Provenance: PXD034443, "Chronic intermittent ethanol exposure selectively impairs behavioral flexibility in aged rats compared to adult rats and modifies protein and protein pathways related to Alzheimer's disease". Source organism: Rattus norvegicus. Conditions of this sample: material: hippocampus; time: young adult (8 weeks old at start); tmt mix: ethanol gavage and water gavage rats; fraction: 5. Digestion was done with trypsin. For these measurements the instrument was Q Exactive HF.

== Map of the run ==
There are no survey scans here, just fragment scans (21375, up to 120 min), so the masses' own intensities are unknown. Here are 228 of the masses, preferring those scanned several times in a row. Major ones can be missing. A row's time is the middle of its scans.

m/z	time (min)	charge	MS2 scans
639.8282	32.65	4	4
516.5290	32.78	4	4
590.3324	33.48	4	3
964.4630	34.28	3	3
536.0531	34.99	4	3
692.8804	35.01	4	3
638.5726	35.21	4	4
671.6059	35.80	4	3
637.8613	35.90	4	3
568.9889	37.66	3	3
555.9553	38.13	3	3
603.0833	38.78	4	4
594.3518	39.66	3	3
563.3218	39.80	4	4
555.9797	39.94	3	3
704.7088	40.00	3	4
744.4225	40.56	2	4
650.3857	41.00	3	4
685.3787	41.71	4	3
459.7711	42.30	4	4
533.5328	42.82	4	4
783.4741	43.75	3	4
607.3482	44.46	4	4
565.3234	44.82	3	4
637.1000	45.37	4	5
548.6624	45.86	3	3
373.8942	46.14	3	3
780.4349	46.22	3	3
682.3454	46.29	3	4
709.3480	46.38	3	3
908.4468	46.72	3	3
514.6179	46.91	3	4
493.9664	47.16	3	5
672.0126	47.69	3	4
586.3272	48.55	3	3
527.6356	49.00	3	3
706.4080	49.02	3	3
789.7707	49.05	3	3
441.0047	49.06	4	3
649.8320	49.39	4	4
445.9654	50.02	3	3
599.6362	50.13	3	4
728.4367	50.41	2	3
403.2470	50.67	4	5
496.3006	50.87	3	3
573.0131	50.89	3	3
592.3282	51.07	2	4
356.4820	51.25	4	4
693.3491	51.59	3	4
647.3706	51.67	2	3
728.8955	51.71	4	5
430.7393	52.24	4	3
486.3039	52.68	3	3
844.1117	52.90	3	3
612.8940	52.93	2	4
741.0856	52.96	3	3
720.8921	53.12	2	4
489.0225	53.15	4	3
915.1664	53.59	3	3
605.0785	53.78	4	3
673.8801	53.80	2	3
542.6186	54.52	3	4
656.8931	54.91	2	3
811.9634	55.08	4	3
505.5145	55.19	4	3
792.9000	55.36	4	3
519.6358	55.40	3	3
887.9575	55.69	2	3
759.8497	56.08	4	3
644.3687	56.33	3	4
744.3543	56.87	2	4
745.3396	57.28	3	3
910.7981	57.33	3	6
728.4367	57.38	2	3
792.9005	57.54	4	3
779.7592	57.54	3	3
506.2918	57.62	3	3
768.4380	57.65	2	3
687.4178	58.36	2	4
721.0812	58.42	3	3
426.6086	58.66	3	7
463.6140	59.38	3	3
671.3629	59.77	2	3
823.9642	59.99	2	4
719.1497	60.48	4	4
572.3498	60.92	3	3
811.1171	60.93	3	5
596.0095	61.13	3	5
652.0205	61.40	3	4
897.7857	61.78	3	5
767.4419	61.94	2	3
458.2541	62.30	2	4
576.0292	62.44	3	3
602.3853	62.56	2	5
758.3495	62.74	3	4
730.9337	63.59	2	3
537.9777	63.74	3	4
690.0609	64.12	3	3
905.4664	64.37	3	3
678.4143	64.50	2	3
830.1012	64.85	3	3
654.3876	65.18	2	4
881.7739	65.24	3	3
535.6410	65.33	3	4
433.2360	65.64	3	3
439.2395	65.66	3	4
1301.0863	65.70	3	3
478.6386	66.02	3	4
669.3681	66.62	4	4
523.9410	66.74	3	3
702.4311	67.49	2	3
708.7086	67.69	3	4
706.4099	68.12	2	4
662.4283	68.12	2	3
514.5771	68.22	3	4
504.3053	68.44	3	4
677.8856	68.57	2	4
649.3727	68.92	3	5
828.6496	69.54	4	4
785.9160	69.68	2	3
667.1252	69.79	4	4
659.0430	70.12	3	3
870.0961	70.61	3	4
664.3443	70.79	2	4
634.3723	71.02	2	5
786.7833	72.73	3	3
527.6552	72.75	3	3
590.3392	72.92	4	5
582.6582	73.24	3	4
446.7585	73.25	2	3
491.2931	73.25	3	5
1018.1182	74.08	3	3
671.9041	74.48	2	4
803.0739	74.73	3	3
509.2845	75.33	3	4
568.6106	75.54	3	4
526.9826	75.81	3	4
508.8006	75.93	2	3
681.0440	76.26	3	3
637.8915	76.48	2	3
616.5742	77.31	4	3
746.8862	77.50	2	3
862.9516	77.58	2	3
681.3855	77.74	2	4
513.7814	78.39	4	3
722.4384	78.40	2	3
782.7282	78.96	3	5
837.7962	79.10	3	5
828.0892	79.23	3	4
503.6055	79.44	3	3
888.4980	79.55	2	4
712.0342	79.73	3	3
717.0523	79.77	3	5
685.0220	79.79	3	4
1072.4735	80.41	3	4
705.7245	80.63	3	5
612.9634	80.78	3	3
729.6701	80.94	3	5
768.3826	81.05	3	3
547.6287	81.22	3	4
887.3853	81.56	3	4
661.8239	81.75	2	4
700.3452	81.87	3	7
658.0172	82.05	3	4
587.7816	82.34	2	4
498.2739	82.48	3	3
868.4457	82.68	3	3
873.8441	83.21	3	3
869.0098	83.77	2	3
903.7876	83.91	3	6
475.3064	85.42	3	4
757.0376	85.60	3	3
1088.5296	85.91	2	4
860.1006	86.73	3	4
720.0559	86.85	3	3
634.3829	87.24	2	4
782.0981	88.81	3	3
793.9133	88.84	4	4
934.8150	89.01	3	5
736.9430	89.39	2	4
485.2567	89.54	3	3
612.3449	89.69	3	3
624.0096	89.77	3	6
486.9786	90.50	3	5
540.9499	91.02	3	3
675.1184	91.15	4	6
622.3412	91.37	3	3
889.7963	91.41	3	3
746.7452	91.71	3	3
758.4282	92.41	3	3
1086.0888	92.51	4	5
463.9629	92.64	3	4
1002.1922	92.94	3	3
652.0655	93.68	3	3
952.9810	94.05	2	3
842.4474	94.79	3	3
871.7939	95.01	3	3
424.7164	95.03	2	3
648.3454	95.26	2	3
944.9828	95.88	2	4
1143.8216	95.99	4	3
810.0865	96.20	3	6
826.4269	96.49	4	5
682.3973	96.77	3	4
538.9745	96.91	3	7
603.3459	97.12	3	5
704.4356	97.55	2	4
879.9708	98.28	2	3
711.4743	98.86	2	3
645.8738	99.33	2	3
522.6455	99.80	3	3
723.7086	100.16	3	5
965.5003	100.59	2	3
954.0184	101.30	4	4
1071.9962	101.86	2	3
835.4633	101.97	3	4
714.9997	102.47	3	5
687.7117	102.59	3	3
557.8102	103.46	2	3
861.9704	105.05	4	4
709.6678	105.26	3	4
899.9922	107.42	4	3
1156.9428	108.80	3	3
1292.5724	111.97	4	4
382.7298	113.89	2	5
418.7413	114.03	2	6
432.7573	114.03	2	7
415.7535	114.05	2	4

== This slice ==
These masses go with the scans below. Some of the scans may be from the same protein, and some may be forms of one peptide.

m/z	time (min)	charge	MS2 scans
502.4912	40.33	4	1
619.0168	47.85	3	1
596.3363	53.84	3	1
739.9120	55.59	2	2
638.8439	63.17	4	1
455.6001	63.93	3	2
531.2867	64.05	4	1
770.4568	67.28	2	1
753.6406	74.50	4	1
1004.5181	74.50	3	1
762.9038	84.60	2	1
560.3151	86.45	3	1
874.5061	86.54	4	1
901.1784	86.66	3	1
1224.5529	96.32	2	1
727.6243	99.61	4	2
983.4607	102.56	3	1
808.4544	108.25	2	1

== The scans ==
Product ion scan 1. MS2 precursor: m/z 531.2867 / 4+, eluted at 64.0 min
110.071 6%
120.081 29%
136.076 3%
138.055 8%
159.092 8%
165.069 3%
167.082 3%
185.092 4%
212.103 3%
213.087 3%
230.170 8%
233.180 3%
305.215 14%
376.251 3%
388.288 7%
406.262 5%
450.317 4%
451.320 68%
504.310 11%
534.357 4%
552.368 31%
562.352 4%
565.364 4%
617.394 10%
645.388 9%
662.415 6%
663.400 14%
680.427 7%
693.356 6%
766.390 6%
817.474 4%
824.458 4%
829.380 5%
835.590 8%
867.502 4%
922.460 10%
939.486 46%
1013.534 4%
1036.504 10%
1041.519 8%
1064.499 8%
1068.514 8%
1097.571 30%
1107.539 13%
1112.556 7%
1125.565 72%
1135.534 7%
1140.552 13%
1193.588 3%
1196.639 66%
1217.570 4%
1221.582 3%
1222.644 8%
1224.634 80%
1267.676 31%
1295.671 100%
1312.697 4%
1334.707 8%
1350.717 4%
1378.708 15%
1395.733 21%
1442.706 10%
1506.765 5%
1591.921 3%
ID: (tmtpro)-TFDRDWVAM(ox)QTK(tmtpro)
Confidence in the match: confident
Fragment assignments: 120.081 [F immonium] | 159.092 [W immonium] | 305.215 [tag ion] | 406.262 [b1] | 451.320 [y1] | 534.357 [y2-H2O] | 552.368 [y2] | 662.415 [y3-H2O] | 663.400 [y3-NH3] | 680.427 [y3] | 824.458 [b4] | 922.460 [b5-NH3] | 939.486 [b5] | 1097.571 [a6] | 1125.565 [b6] | 1196.639 [a7] | 1224.634 [b7] | 1267.676 [a8] | 1295.671 [b8] | 1378.708 [b9-CH4SO] | 1442.706 [b9] | 1506.765 [b10-CH4SO]

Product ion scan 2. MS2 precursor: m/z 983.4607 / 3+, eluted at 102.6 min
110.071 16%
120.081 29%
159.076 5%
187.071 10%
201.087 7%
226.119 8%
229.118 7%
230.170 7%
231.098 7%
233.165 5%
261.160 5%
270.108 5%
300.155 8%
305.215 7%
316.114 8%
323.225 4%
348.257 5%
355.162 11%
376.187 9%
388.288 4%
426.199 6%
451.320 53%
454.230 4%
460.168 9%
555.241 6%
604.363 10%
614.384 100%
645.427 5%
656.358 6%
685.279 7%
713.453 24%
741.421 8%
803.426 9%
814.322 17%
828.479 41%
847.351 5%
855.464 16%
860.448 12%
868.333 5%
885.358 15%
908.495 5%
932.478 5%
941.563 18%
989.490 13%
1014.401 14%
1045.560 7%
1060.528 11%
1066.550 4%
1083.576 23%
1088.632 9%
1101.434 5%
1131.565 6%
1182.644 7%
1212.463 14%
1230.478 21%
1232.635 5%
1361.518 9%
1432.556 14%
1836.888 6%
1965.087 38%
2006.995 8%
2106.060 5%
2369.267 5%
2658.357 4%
ID: TENDPQEAESEMALDAEFLDVYK(tmtpro)
Confidence in the match: confident
Fragment assignments: 120.081 [F immonium] | 159.076 [int(DA-CO)] | 187.071 [int(DA)] | 201.087 [int(EA)] | 226.119 [int(PQ)] | 229.118 [int(LD)] | 231.098 [b2] | 233.165 [int(FL-CO)] | 261.160 [int(FL)] | 300.155 [int(ALD)] | 305.215 [tag ion] | 316.114 [int(DAE)] | 355.162 [int(PQE)] | 376.187 [int(FLD)] | 426.199 [int(PQEA)] | 451.320 [y1] | 460.168 [b4] | 555.241 [int(PQEAE)] | 614.384 [y2] | 685.279 [b6] | 713.453 [y3] | 814.322 [b7] | 828.479 [y4] | 868.333 [b8-NH3] | 885.358 [b8] | 941.563 [y5] | 1014.401 [b9] | 1088.632 [y6] | 1101.434 [b10] | 1212.463 [b11-H2O] | 1230.478 [b11] | 1361.518 [b12] | 1432.556 [b13]

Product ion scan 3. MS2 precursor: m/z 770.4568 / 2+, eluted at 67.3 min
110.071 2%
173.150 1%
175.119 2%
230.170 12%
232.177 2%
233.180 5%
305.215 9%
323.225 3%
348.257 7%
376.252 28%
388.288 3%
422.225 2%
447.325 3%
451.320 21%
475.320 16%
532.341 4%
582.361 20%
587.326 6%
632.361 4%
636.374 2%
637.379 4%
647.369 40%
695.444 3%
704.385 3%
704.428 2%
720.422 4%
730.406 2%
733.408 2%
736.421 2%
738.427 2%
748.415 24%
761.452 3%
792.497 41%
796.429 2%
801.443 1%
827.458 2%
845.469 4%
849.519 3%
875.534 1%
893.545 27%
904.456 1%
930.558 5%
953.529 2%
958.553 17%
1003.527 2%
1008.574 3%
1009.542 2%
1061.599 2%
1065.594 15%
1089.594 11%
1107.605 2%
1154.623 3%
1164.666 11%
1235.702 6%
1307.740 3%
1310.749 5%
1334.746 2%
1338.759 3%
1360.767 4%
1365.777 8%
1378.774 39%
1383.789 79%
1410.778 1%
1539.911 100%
ID: (tmtpro)-AVGDTPIMK(tmtpro)
Confidence in the match: confident
Fragment assignments: 305.215 [tag ion] | 348.257 [a1] | 376.252 [b1] | 447.325 [a2] | 451.320 [y1] | 475.320 [b2] | 532.341 [b3] | 582.361 [y2] | 647.369 [b4] | 695.444 [y3] | 720.422 [a5] | 730.406 [b5-H2O] | 748.415 [b5] | 761.452 [precursor-H2O²⁺] | 792.497 [y4] | 827.458 [b6-H2O] | 845.469 [b6] | 875.534 [y5-H2O] | 893.545 [y5] | 930.558 [a7] | 958.553 [b7] | 1008.574 [y6] | 1061.599 [a8] | 1065.594 [y7] | 1089.594 [b8] | 1164.666 [y8] | 1539.911 [precursor]

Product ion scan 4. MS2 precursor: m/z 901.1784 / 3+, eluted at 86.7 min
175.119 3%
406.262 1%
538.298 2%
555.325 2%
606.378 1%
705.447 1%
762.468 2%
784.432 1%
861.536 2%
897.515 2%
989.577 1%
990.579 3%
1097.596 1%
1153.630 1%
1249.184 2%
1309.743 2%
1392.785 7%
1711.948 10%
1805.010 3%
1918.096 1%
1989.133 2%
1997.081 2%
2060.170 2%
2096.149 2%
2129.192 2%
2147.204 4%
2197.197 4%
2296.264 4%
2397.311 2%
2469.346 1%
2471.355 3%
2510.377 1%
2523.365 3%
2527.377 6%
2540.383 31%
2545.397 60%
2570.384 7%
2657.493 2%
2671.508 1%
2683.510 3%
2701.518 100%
ID: (tmtpro)-TVTVGVEYRPVVAELAASPPSVR
Confidence in the match: confident
Fragment assignments: 175.119 [y1] | 406.262 [b1] | 538.298 [y5-NH3] | 555.325 [y5] | 606.378 [b3] | 705.447 [b4] | 762.468 [b5] | 784.432 [y8] | 861.536 [b6] | 897.515 [y9] | 990.579 [b7] | 1097.596 [y11] | 1309.743 [b9] | 1392.785 [y14] | 1711.948 [y16] | 1805.010 [b14] | 1918.096 [b15] | 1989.133 [b16] | 1997.081 [y19] | 2060.170 [b17] | 2096.149 [y20] | 2129.192 [b18-H2O] | 2147.204 [b18] | 2197.197 [y21] | 2296.264 [y22] | 2510.377 [b22-NH3] | 2701.518 [precursor]

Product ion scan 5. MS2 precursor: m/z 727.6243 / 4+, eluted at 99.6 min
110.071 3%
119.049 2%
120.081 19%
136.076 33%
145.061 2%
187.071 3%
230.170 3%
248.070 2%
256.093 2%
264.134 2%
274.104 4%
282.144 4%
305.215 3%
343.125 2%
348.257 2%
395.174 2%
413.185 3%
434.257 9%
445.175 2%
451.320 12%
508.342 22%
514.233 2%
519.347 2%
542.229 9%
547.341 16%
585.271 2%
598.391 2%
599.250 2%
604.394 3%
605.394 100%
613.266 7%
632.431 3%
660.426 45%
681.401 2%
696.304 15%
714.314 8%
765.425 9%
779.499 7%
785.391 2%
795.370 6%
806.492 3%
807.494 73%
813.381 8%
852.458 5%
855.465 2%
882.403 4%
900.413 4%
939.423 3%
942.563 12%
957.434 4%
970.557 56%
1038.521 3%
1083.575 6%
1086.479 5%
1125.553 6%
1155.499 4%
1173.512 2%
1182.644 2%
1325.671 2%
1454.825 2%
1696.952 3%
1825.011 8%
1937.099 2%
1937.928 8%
ID: (tmtpro)-ELLFYPPSMEATVSGESC(cam)PGK(tmtpro)
Confidence in the match: confident
Fragment assignments: 120.081 [F immonium] | 136.076 [Y immonium] | 145.061 [int(SG)] | 187.071 [int(GE)] | 248.070 [int(SC(cam))] | 256.093 [int(SGE-H2O)] | 264.134 [int(PPS-H2O)] | 274.104 [int(SGE)] | 282.144 [int(PPS)] | 305.215 [tag ion] | 413.185 [int(PPSM)] | 434.257 [b1] | 445.175 [int(PSME)] | 451.320 [y1] | 508.342 [y2] | 519.347 [a2] | 542.229 [int(PPSME)] | 547.341 [b2] | 605.394 [y3] | 613.266 [int(PPSMEA)] | 632.431 [a3] | 660.426 [b3] | 765.425 [y4] | 779.499 [a4] | 807.494 [b4] | 852.458 [y5] | 942.563 [a5] | 970.557 [b5] | 1038.521 [y7] | 1125.553 [y8] | 1325.671 [y10] | 1937.928 [y16]

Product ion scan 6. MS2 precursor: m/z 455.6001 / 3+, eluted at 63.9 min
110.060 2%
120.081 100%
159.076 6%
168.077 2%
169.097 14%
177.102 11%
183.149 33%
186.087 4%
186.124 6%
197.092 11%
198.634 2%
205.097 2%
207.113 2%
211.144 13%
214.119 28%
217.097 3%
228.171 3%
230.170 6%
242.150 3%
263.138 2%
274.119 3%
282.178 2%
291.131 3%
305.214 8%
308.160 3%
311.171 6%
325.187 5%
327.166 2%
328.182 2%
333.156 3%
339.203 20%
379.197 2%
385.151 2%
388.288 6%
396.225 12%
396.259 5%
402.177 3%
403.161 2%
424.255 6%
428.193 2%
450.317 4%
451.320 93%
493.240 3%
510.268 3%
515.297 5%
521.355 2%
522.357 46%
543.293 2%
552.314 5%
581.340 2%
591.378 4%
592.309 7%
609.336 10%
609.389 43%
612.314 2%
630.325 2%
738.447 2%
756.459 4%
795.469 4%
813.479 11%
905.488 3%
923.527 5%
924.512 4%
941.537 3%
ID: VNPIQGFSAK(tmtpro)
Confidence in the match: confident
Fragment assignments: 120.081 [F immonium] | 159.076 [int(SA)] | 177.102 [int(GF-CO)] | 183.149 [int(PI-CO)] | 186.087 [int(QG)] | 186.124 [a2] | 197.092 [b2-NH3] | 205.097 [int(GF)] | 211.144 [int(PI)] | 214.119 [b2] | 242.150 [int(IQ)] | 305.214 [tag ion] | 311.171 [b3] | 325.187 [int(NPI)] | 333.156 [int(QGF)] | 339.203 [int(PIQ)] | 396.225 [int(PIQG)] | 396.259 [a4] | 424.255 [b4] | 451.320 [y1] | 522.357 [y2] | 543.293 [int(PIQGF)] | 552.314 [b5] | 581.340 [a6] | 591.378 [y3-H2O] | 592.309 [b6-NH3] | 609.336 [b6] | 609.389 [y3] | 630.325 [int(PIQGFS)] | 738.447 [y4-H2O] | 756.459 [y4] | 795.469 [y5-H2O] | 813.479 [y5] | 923.527 [y6-H2O] | 924.512 [y6-NH3] | 941.537 [y6]

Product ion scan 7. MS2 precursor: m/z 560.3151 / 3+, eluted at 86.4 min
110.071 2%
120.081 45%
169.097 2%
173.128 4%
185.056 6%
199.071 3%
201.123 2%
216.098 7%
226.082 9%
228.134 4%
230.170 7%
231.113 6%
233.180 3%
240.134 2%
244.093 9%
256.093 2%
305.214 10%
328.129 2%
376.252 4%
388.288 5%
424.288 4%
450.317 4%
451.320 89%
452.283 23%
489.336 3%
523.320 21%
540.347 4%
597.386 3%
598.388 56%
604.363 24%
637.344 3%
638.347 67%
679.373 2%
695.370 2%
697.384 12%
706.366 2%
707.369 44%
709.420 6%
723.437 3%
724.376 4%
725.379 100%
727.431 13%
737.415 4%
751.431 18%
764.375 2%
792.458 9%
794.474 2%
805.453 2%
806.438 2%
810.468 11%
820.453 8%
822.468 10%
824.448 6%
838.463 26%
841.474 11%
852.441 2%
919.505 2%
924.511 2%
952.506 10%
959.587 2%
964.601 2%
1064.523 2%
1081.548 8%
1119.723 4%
ID: (tmtpro)-FADSLNEFK(tmtpro)
Confidence in the match: confident
Fragment assignments: 120.081 [F immonium] | 173.128 [int(SL-CO)] | 201.123 [int(SL)] | 216.098 [int(NE-CO)] | 226.082 [int(NE-H2O)] | 228.134 [int(LN)] | 244.093 [int(NE)] | 305.214 [tag ion] | 424.288 [a1] | 451.320 [y1] | 452.283 [b1] | 523.320 [b2] | 598.388 [y2] | 638.347 [b3] | 697.384 [a4] | 707.369 [b4-H2O] | 709.420 [y3-H2O] | 725.379 [b4] | 727.431 [y3] | 810.468 [a5] | 820.453 [b5-H2O] | 824.448 [y4-NH3] | 838.463 [b5] | 841.474 [y4] | 924.511 [a6] | 952.506 [b6] | 1064.523 [b7-NH3] | 1081.548 [b7]

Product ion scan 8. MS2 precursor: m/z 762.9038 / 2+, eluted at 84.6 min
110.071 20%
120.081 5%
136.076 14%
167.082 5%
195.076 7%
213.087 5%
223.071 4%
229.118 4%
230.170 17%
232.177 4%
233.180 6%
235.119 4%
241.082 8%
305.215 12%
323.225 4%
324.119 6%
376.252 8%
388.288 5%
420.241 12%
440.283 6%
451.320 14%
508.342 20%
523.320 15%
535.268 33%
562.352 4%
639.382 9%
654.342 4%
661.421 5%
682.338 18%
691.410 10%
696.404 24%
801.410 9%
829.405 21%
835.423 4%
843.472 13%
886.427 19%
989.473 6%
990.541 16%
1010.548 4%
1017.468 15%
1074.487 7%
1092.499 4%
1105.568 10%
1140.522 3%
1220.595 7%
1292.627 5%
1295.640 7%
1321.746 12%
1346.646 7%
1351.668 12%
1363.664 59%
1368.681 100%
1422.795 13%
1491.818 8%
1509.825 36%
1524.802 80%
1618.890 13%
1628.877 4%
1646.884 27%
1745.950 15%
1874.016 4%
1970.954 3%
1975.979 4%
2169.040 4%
ID: (tmtpro)-DDFFGMGK(tmtpro)
Confidence in the match: confident
Fragment assignments: 120.081 [F immonium] | 305.215 [tag ion] | 420.241 [b1] | 451.320 [y1] | 508.342 [y2] | 535.268 [b2] | 639.382 [y3] | 654.342 [a3] | 682.338 [b3] | 696.404 [y4] | 801.410 [a4] | 829.405 [b4] | 843.472 [y5] | 886.427 [b5] | 989.473 [a6] | 990.541 [y6] | 1017.468 [b6] | 1074.487 [b7] | 1105.568 [y7] | 1524.802 [precursor]

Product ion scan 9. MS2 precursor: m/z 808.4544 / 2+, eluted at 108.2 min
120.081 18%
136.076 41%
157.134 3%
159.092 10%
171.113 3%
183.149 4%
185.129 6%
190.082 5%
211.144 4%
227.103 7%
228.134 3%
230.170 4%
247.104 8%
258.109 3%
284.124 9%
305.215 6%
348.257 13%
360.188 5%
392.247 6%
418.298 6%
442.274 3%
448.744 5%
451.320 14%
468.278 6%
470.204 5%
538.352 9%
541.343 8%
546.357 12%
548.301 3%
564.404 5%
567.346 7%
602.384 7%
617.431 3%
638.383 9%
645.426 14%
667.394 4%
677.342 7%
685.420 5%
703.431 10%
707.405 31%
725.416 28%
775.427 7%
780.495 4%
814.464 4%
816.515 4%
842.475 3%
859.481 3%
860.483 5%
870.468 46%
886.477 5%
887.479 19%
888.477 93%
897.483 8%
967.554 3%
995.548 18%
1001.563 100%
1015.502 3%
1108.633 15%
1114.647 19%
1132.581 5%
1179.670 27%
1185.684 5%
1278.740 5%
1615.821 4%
ID: (tmtpro)-YVASYLLAALGGN
Confidence in the match: confident
Fragment assignments: 136.076 [Y immonium] | 157.134 [int(LA-CO)] | 171.113 [int(VA)] | 185.129 [int(LA)] | 190.082 [y2] | 228.134 [int(LGG)] | 247.104 [y3] | 305.215 [tag ion] | 360.188 [y4] | 468.278 [b1] | 567.346 [b2] | 638.383 [b3] | 707.405 [b4-H2O] | 725.416 [b4] | 860.483 [a5] | 870.468 [b5-H2O] | 888.477 [b5] | 1001.563 [b6] | 1114.647 [b7] | 1185.684 [b8]

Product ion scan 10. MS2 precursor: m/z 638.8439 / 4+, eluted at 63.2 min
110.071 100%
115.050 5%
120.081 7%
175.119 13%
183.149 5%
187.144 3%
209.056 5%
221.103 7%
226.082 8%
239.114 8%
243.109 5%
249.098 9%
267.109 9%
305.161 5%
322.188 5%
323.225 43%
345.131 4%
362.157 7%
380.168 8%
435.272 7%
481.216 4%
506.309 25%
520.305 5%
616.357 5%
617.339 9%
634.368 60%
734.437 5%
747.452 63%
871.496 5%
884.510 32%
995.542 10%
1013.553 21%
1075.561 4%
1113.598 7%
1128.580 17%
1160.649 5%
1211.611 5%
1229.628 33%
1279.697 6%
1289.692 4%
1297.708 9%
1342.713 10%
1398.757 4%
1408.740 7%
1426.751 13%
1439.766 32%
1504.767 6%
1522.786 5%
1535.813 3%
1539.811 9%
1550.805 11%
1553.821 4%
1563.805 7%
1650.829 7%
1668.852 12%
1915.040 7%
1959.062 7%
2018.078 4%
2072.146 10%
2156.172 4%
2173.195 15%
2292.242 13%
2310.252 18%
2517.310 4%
ID: (tmtpro)-NQHTLSQPLTDEHLQALFR
Confidence in the match: confident
Fragment assignments: 110.071 [H immonium] | 120.081 [F immonium] | 175.119 [y1] | 221.103 [int(HT-H2O)] | 239.114 [int(HT)] | 249.098 [int(EH-H2O)] | 267.109 [int(EH)] | 305.161 [y2-NH3] | 322.188 [y2] | 435.272 [y3] | 506.309 [y4] | 617.339 [y5-NH3] | 634.368 [y5] | 747.452 [y6] | 884.510 [y7] | 995.542 [y8-H2O] | 1013.553 [y8] | 1113.598 [b7] | 1128.580 [y9] | 1211.611 [y10-H2O] | 1229.628 [y10] | 1342.713 [y11] | 1439.766 [y12] | 1522.786 [b11-NH3] | 1539.811 [b11] | 1550.805 [y13-NH3] | 1650.829 [b12-H2O] | 1668.852 [b12]

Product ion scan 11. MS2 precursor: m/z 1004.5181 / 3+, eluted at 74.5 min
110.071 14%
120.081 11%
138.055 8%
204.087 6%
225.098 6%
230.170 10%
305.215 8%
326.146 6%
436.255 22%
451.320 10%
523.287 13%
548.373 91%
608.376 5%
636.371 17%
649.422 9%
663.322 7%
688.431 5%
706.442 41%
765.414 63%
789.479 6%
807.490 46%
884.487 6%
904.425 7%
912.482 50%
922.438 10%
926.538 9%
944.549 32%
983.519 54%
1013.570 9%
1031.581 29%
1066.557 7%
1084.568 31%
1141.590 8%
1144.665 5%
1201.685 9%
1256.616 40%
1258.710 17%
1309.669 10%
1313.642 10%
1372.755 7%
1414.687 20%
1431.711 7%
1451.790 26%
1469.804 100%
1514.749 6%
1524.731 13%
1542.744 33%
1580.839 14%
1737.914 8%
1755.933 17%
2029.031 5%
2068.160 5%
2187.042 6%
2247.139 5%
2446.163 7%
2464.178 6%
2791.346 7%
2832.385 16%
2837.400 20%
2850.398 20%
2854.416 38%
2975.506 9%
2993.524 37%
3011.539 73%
ID: (tmtpro)-MSLEFATGDGTQPNGGLSHTGTPK(tmtpro)
Confidence in the match: confident
Fragment assignments: 110.071 [H immonium] | 120.081 [F immonium] | 225.098 [int(SH)] | 305.215 [tag ion] | 326.146 [int(SHT)] | 436.255 [b1] | 451.320 [y1] | 523.287 [b2] | 548.373 [y2] | 608.376 [a3] | 636.371 [b3] | 649.422 [y3] | 688.431 [y4-H2O] | 706.442 [y4] | 765.414 [b4] | 789.479 [y5-H2O] | 807.490 [y5] | 884.487 [a5] | 912.482 [b5] | 926.538 [y6-H2O] | 944.549 [y6] | 983.519 [b6] | 1013.570 [y7-H2O] | 1031.581 [y7] | 1066.557 [b7-H2O] | 1084.568 [b7] | 1141.590 [b8] | 1144.665 [y8] | 1201.685 [y9] | 1256.616 [b9] | 1258.710 [y10] | 1313.642 [b10] | 1372.755 [y11] | 1414.687 [b11] | 1451.790 [y12-H2O] | 1469.804 [y12] | 1514.749 [a12] | 1524.731 [b12-H2O] | 1542.744 [b12] | 1580.839 [y13-NH3] | 1737.914 [y15-H2O] | 1755.933 [y15] | 2029.031 [y18] | 2187.042 [b19-H2O] | 2247.139 [y20] | 2446.163 [b22-H2O] | 2464.178 [b22] | 3011.539 [precursor]

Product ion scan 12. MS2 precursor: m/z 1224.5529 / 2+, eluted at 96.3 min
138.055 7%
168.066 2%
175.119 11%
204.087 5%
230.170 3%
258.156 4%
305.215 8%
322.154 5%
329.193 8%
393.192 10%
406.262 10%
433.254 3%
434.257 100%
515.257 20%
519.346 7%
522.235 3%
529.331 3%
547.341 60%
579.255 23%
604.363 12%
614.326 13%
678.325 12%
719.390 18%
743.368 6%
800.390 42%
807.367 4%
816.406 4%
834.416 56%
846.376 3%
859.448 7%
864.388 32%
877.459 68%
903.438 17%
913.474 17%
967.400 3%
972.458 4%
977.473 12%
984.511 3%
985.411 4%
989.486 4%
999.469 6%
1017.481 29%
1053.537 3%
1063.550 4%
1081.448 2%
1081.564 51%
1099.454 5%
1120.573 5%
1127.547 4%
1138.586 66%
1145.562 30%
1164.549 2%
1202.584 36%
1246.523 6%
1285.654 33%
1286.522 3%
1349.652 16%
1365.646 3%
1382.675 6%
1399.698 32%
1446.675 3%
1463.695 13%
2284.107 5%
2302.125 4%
ID: (tmtpro)-ELGDDC(triox)NFGPALGEVGEAM(ox)R
Confidence in the match: probable
Fragment assignments: 175.119 [y1] | 258.156 [y2-CH4SO] | 305.215 [tag ion] | 322.154 [y2] | 329.193 [y3-CH4SO] | 393.192 [y3] | 406.262 [a1] | 434.257 [b1] | 515.257 [y5-CH4SO] | 519.346 [a2] | 522.235 [y4] | 529.331 [b2-H2O] | 547.341 [b2] | 579.255 [y5] | 604.363 [b3] | 614.326 [y6-CH4SO] | 678.325 [y6] | 719.390 [b4] | 743.368 [y7-CH4SO] | 800.390 [y8-CH4SO] | 807.367 [y7] | 816.406 [b5-H2O] | 834.416 [b5] | 846.376 [y8-H2O] | 864.388 [y8] | 913.474 [y9-CH4SO] | 967.400 [b6-H2O] | 977.473 [y9] | 984.511 [y10-CH4SO] | 985.411 [b6] | 1081.448 [b7-H2O] | 1081.564 [y11-CH4SO] | 1099.454 [b7] | 1127.547 [y11-H2O] | 1138.586 [y12-CH4SO] | 1145.562 [y11] | 1202.584 [y12] | 1246.523 [b8] | 1285.654 [y13-CH4SO] | 1286.522 [b9-NH3] | 1349.652 [y13] | 1399.698 [y14-CH4SO] | 1446.675 [y14-NH3] | 1463.695 [y14]

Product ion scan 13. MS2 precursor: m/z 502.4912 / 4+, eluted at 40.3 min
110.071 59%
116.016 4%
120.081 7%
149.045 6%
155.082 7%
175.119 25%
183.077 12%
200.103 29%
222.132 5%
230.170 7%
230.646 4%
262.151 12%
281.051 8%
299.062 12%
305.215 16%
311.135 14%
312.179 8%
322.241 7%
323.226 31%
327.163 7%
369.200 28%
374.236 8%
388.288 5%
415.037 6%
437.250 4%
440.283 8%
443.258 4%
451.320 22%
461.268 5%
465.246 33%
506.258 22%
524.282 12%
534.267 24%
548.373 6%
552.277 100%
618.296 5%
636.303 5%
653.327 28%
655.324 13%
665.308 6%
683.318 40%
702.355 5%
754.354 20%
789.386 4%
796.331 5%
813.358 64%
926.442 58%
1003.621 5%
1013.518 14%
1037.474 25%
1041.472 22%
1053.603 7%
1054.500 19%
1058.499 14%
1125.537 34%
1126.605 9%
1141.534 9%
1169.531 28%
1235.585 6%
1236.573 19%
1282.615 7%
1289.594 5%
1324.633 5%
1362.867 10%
ID: (tmtpro)-C(cam)SMAQAQLC(cam)FHGHR
Confidence in the match: confident
Fragment assignments: 110.071 [H immonium] | 120.081 [F immonium] | 175.119 [y1] | 200.103 [int(AQ)] | 305.215 [tag ion] | 312.179 [y2] | 369.200 [y3] | 437.250 [a1] | 465.246 [b1] | 506.258 [y4] | 524.282 [a2] | 534.267 [b2-H2O] | 552.277 [b2] | 636.303 [y5-NH3] | 653.327 [y5] | 655.324 [a3] | 665.308 [b3-H2O] | 683.318 [b3] | 754.354 [b4] | 796.331 [y6-NH3] | 813.358 [y6] | 926.442 [y7] | 1037.474 [y8-NH3] | 1054.500 [y8] | 1125.537 [y9] | 1236.573 [y10-NH3] | 1324.633 [y11]

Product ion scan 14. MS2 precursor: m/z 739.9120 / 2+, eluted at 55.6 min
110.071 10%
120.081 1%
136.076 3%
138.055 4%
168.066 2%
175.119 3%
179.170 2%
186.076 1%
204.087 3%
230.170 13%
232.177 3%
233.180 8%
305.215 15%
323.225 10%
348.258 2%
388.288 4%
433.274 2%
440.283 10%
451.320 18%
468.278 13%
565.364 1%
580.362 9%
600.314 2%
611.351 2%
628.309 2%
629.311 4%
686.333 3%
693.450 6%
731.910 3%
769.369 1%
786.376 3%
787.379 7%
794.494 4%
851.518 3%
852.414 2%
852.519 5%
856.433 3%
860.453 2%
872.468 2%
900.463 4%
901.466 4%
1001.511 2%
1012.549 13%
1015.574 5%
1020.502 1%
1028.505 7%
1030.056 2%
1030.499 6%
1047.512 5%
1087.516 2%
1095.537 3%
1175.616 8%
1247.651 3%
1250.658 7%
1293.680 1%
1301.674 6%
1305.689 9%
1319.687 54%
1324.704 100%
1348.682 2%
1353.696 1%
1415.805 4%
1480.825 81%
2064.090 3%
ID: (tmtpro)-YC(cam)GTLEK(tmtpro)
Confidence in the match: confident
Fragment assignments: 136.076 [Y immonium] | 305.215 [tag ion] | 440.283 [a1] | 451.320 [y1] | 468.278 [b1] | 580.362 [y2] | 600.314 [a2] | 628.309 [b2] | 693.450 [y3] | 786.376 [b4] | 794.494 [y4] | 851.518 [y5] | 1028.505 [b6]

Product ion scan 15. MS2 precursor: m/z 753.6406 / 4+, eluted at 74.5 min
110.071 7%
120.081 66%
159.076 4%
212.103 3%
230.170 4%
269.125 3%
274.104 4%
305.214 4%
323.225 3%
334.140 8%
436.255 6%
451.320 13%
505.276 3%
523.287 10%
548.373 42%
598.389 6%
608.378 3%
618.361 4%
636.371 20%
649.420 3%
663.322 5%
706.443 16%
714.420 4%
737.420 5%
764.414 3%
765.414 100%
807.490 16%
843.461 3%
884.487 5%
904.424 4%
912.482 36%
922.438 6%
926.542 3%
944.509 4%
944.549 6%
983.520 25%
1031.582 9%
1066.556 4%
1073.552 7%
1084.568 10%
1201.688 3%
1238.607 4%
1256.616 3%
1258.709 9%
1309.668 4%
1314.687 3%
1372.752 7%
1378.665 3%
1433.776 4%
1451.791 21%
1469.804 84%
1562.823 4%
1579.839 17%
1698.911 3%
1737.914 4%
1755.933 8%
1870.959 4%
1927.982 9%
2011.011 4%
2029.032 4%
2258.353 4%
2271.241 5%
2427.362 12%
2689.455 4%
The same neutral mass as scan 11, in a different charge state and at about the same time. Recurring here: that scan's y6, y7, y9, y10, y11, y12, y15 and y18.
ID: (tmtpro)-MSLEFATGDGTQPNGGLSHTGTPK(tmtpro)
Confidence in the match: confident
Fragment assignments: 110.071 [H immonium] | 120.081 [F immonium] | 159.076 [int(TG)] | 212.103 [int(PN)] | 269.125 [int(PNG)] | 274.104 [int(TGD)] | 305.214 [tag ion] | 436.255 [b1] | 451.320 [y1] | 505.276 [b2-H2O] | 523.287 [b2] | 548.373 [y2] | 608.378 [a3] | 618.361 [b3-H2O] | 636.371 [b3] | 649.420 [y3] | 706.443 [y4] | 737.420 [a4] | 765.414 [b4] | 807.490 [y5] | 884.487 [a5] | 912.482 [b5] | 926.542 [y6-H2O] | 944.549 [y6] | 983.520 [b6] | 1031.582 [y7] | 1066.556 [b7-H2O] | 1084.568 [b7] | 1201.688 [y9] | 1238.607 [b9-H2O] | 1256.616 [b9] | 1258.709 [y10] | 1372.752 [y11] | 1451.791 [y12-H2O] | 1469.804 [y12] | 1579.839 [y13-H2O] | 1698.911 [y14] | 1737.914 [y15-H2O] | 1755.933 [y15] | 1870.959 [y16] | 1927.982 [y17] | 2011.011 [y18-H2O] | 2029.032 [y18]

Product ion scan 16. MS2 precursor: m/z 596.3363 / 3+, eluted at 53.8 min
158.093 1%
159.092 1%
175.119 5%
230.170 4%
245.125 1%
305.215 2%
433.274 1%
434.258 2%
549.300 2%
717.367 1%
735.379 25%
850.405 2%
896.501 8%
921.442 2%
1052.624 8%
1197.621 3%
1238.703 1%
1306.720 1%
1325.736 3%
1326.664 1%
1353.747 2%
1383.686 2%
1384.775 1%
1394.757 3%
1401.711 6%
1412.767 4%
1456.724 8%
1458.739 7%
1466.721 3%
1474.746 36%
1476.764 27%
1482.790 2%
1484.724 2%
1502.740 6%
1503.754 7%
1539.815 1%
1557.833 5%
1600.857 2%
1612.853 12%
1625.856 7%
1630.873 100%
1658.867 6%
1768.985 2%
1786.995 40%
ID: (tmtpro)-EK(tmtpro)ADWSSLSR
Confidence in the match: confident
Fragment assignments: 158.093 [y1-NH3] | 159.092 [W immonium] | 175.119 [y1] | 245.125 [y2-NH3] | 305.215 [tag ion] | 434.258 [b1] | 549.300 [y5] | 717.367 [y6-H2O] | 735.379 [y6] | 850.405 [y7] | 921.442 [y8] | 1052.624 [b4] | 1238.703 [b5] | 1325.736 [b6] | 1353.747 [y9] | 1384.775 [a7] | 1394.757 [b7-H2O] | 1412.767 [b7] | 1786.995 [precursor]

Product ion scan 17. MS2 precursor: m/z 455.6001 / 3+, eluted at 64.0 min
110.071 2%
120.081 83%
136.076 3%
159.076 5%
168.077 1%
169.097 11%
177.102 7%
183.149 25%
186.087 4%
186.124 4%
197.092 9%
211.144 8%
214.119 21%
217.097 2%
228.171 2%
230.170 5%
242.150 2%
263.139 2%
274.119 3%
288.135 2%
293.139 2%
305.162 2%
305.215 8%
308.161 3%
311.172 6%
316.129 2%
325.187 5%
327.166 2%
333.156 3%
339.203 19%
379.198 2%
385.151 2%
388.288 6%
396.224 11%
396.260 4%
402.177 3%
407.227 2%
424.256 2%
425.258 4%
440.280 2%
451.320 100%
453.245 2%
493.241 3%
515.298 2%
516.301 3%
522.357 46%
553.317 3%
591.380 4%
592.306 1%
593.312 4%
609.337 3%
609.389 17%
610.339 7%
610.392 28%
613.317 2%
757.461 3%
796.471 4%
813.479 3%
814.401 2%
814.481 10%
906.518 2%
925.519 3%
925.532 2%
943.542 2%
The same precursor as scan 6 and at about the same time. Recurring here: scan 6's b2, b3, b4, b6, y1, y2, y3 and y5.
ID: VNPIQGFSAK(tmtpro)
Confidence in the match: confident
Fragment assignments: 120.081 [F immonium] | 159.076 [int(SA)] | 183.149 [int(PI-CO)] | 186.087 [int(QG)] | 186.124 [a2] | 197.092 [b2-NH3] | 211.144 [int(PI)] | 214.119 [b2] | 242.150 [int(IQ)] | 305.215 [tag ion] | 311.172 [b3] | 325.187 [int(NPI)] | 333.156 [int(QGF)] | 339.203 [int(PIQ)] | 396.224 [int(PIQG)] | 396.260 [a4] | 407.227 [b4-NH3] | 424.256 [b4] | 451.320 [y1] | 453.245 [int(NPIQ)] | 522.357 [y2] | 591.380 [y3-H2O] | 592.306 [b6-NH3] | 609.337 [b6] | 609.389 [y3] | 813.479 [y5]

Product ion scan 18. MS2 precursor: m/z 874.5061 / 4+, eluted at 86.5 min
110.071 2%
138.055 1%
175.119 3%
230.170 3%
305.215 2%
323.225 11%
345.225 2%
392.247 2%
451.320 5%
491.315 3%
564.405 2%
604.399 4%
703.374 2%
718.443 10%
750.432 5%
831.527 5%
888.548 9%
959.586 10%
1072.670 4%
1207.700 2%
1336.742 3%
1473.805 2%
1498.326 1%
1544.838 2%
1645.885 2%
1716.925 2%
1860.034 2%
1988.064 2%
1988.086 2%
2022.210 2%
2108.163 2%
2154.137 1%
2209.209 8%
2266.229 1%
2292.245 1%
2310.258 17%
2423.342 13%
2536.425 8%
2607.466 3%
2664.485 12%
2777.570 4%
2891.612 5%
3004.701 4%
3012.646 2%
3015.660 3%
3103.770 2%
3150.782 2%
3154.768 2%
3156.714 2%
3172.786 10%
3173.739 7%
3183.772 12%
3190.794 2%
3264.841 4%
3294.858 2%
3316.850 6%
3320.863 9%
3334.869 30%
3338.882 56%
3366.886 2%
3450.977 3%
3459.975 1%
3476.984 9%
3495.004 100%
ID: no confident match

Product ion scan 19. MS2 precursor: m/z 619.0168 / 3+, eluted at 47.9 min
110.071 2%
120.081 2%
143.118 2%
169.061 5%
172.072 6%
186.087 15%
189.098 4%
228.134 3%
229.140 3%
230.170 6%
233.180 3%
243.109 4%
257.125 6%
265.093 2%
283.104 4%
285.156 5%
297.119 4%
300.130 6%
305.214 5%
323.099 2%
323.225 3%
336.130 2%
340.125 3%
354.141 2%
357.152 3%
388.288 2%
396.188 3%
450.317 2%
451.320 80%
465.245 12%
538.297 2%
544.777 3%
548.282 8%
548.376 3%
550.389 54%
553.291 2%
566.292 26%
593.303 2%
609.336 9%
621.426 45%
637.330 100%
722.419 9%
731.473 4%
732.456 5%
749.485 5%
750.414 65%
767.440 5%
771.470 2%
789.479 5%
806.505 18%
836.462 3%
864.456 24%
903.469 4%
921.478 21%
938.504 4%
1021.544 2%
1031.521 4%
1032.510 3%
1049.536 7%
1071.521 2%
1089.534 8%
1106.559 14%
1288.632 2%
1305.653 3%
ID: (tmtpro)-C(cam)TAINGQGQAVK(tmtpro)
Confidence in the match: confident
Fragment assignments: 172.072 [int(NG)] | 186.087 [int(GQ)] | 228.134 [int(IN)] | 243.109 [int(GQG)] | 257.125 [int(GQA)] | 285.156 [int(ING)] | 300.130 [int(NGQ)] | 305.214 [tag ion] | 357.152 [int(NGQG)] | 451.320 [y1] | 465.245 [b1] | 538.297 [a2] | 548.282 [b2-H2O] | 550.389 [y2] | 566.292 [b2] | 609.336 [a3] | 621.426 [y3] | 637.330 [b3] | 722.419 [a4] | 731.473 [y4-H2O] | 732.456 [y4-NH3] | 749.485 [y4] | 750.414 [b4] | 789.479 [y5-NH3] | 806.505 [y5] | 836.462 [a5] | 864.456 [b5] | 903.469 [b6-H2O] | 921.478 [b6] | 1021.544 [a7] | 1031.521 [b7-H2O] | 1032.510 [b7-NH3] | 1049.536 [b7] | 1089.534 [b8-NH3] | 1106.559 [b8] | 1288.632 [b10-NH3] | 1305.653 [b10]

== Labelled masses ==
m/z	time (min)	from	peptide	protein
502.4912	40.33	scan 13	(tmtpro)-C(cam)SMAQAQLC(cam)FHGHR	Mapk8ip3
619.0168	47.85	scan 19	(tmtpro)-C(cam)TAINGQGQAVK(tmtpro)	Icam5
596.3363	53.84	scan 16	(tmtpro)-EK(tmtpro)ADWSSLSR	Cox4i1
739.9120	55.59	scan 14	(tmtpro)-YC(cam)GTLEK(tmtpro)	Arhgap26
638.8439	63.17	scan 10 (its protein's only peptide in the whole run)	(tmtpro)-NQHTLSQPLTDEHLQALFR	Epm2aip1 (rests on one peptide)
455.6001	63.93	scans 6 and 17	VNPIQGFSAK(tmtpro)	Cox4i1
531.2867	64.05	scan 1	(tmtpro)-TFDRDWVAM(ox)QTK(tmtpro)	Cox4i1
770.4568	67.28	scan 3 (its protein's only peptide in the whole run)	(tmtpro)-AVGDTPIMK(tmtpro)	Atg12 (rests on one peptide)
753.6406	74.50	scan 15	(tmtpro)-MSLEFATGDGTQPNGGLSHTGTPK(tmtpro)	Sh3gl2
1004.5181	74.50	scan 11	(tmtpro)-MSLEFATGDGTQPNGGLSHTGTPK(tmtpro)	Sh3gl2
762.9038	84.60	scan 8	(tmtpro)-DDFFGMGK(tmtpro)	a variant or close relative of Mapk8ip3
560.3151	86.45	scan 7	(tmtpro)-FADSLNEFK(tmtpro)	Arhgap26
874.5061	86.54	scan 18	unknown	-
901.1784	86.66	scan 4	(tmtpro)-TVTVGVEYRPVVAELAASPPSVR	Icam5
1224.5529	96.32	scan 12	(tmtpro)-ELGDDC(triox)NFGPALGEVGEAM(ox)R	Sh3gl2
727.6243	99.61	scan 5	(tmtpro)-ELLFYPPSMEATVSGESC(cam)PGK(tmtpro)	Nomo1
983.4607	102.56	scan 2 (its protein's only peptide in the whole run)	TENDPQEAESEMALDAEFLDVYK(tmtpro)	Rabl6 (rests on one peptide)
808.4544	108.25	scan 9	(tmtpro)-YVASYLLAALGGN	Rplp2

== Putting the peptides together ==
- Scans 1, 6, 16 and 17: 3 peptides of Cytochrome c oxidase subunit 4 isoform 1, mitochondrial (Cox4i1, P10888). These scans cover residues 66-75, 132-143 and 150-159 of its 169 residues.
- Scans 4 and 19: 2 peptides of Intercellular adhesion molecule 5 (Icam5, D4A435). These scans cover residues 470-481 and 736-758 of its 917 residues.
- Scans 7 and 14: 2 peptides of Rho GTPase-activating protein 26 (Arhgap26, A0A8I6APL5). These scans cover residues 60-68 and 141-147 of its 814 residues.
- Scans 8 and 13: 2 peptides of C-Jun-amino-terminal kinase-interacting protein 3 (Mapk8ip3, E9PSK7) or of its close relatives.
- Scans 11, 12 and 15: 2 peptides of Endophilin-A1 (Sh3gl2, O35179). These scans cover residues 103-122 and 261-284 of its 352 residues.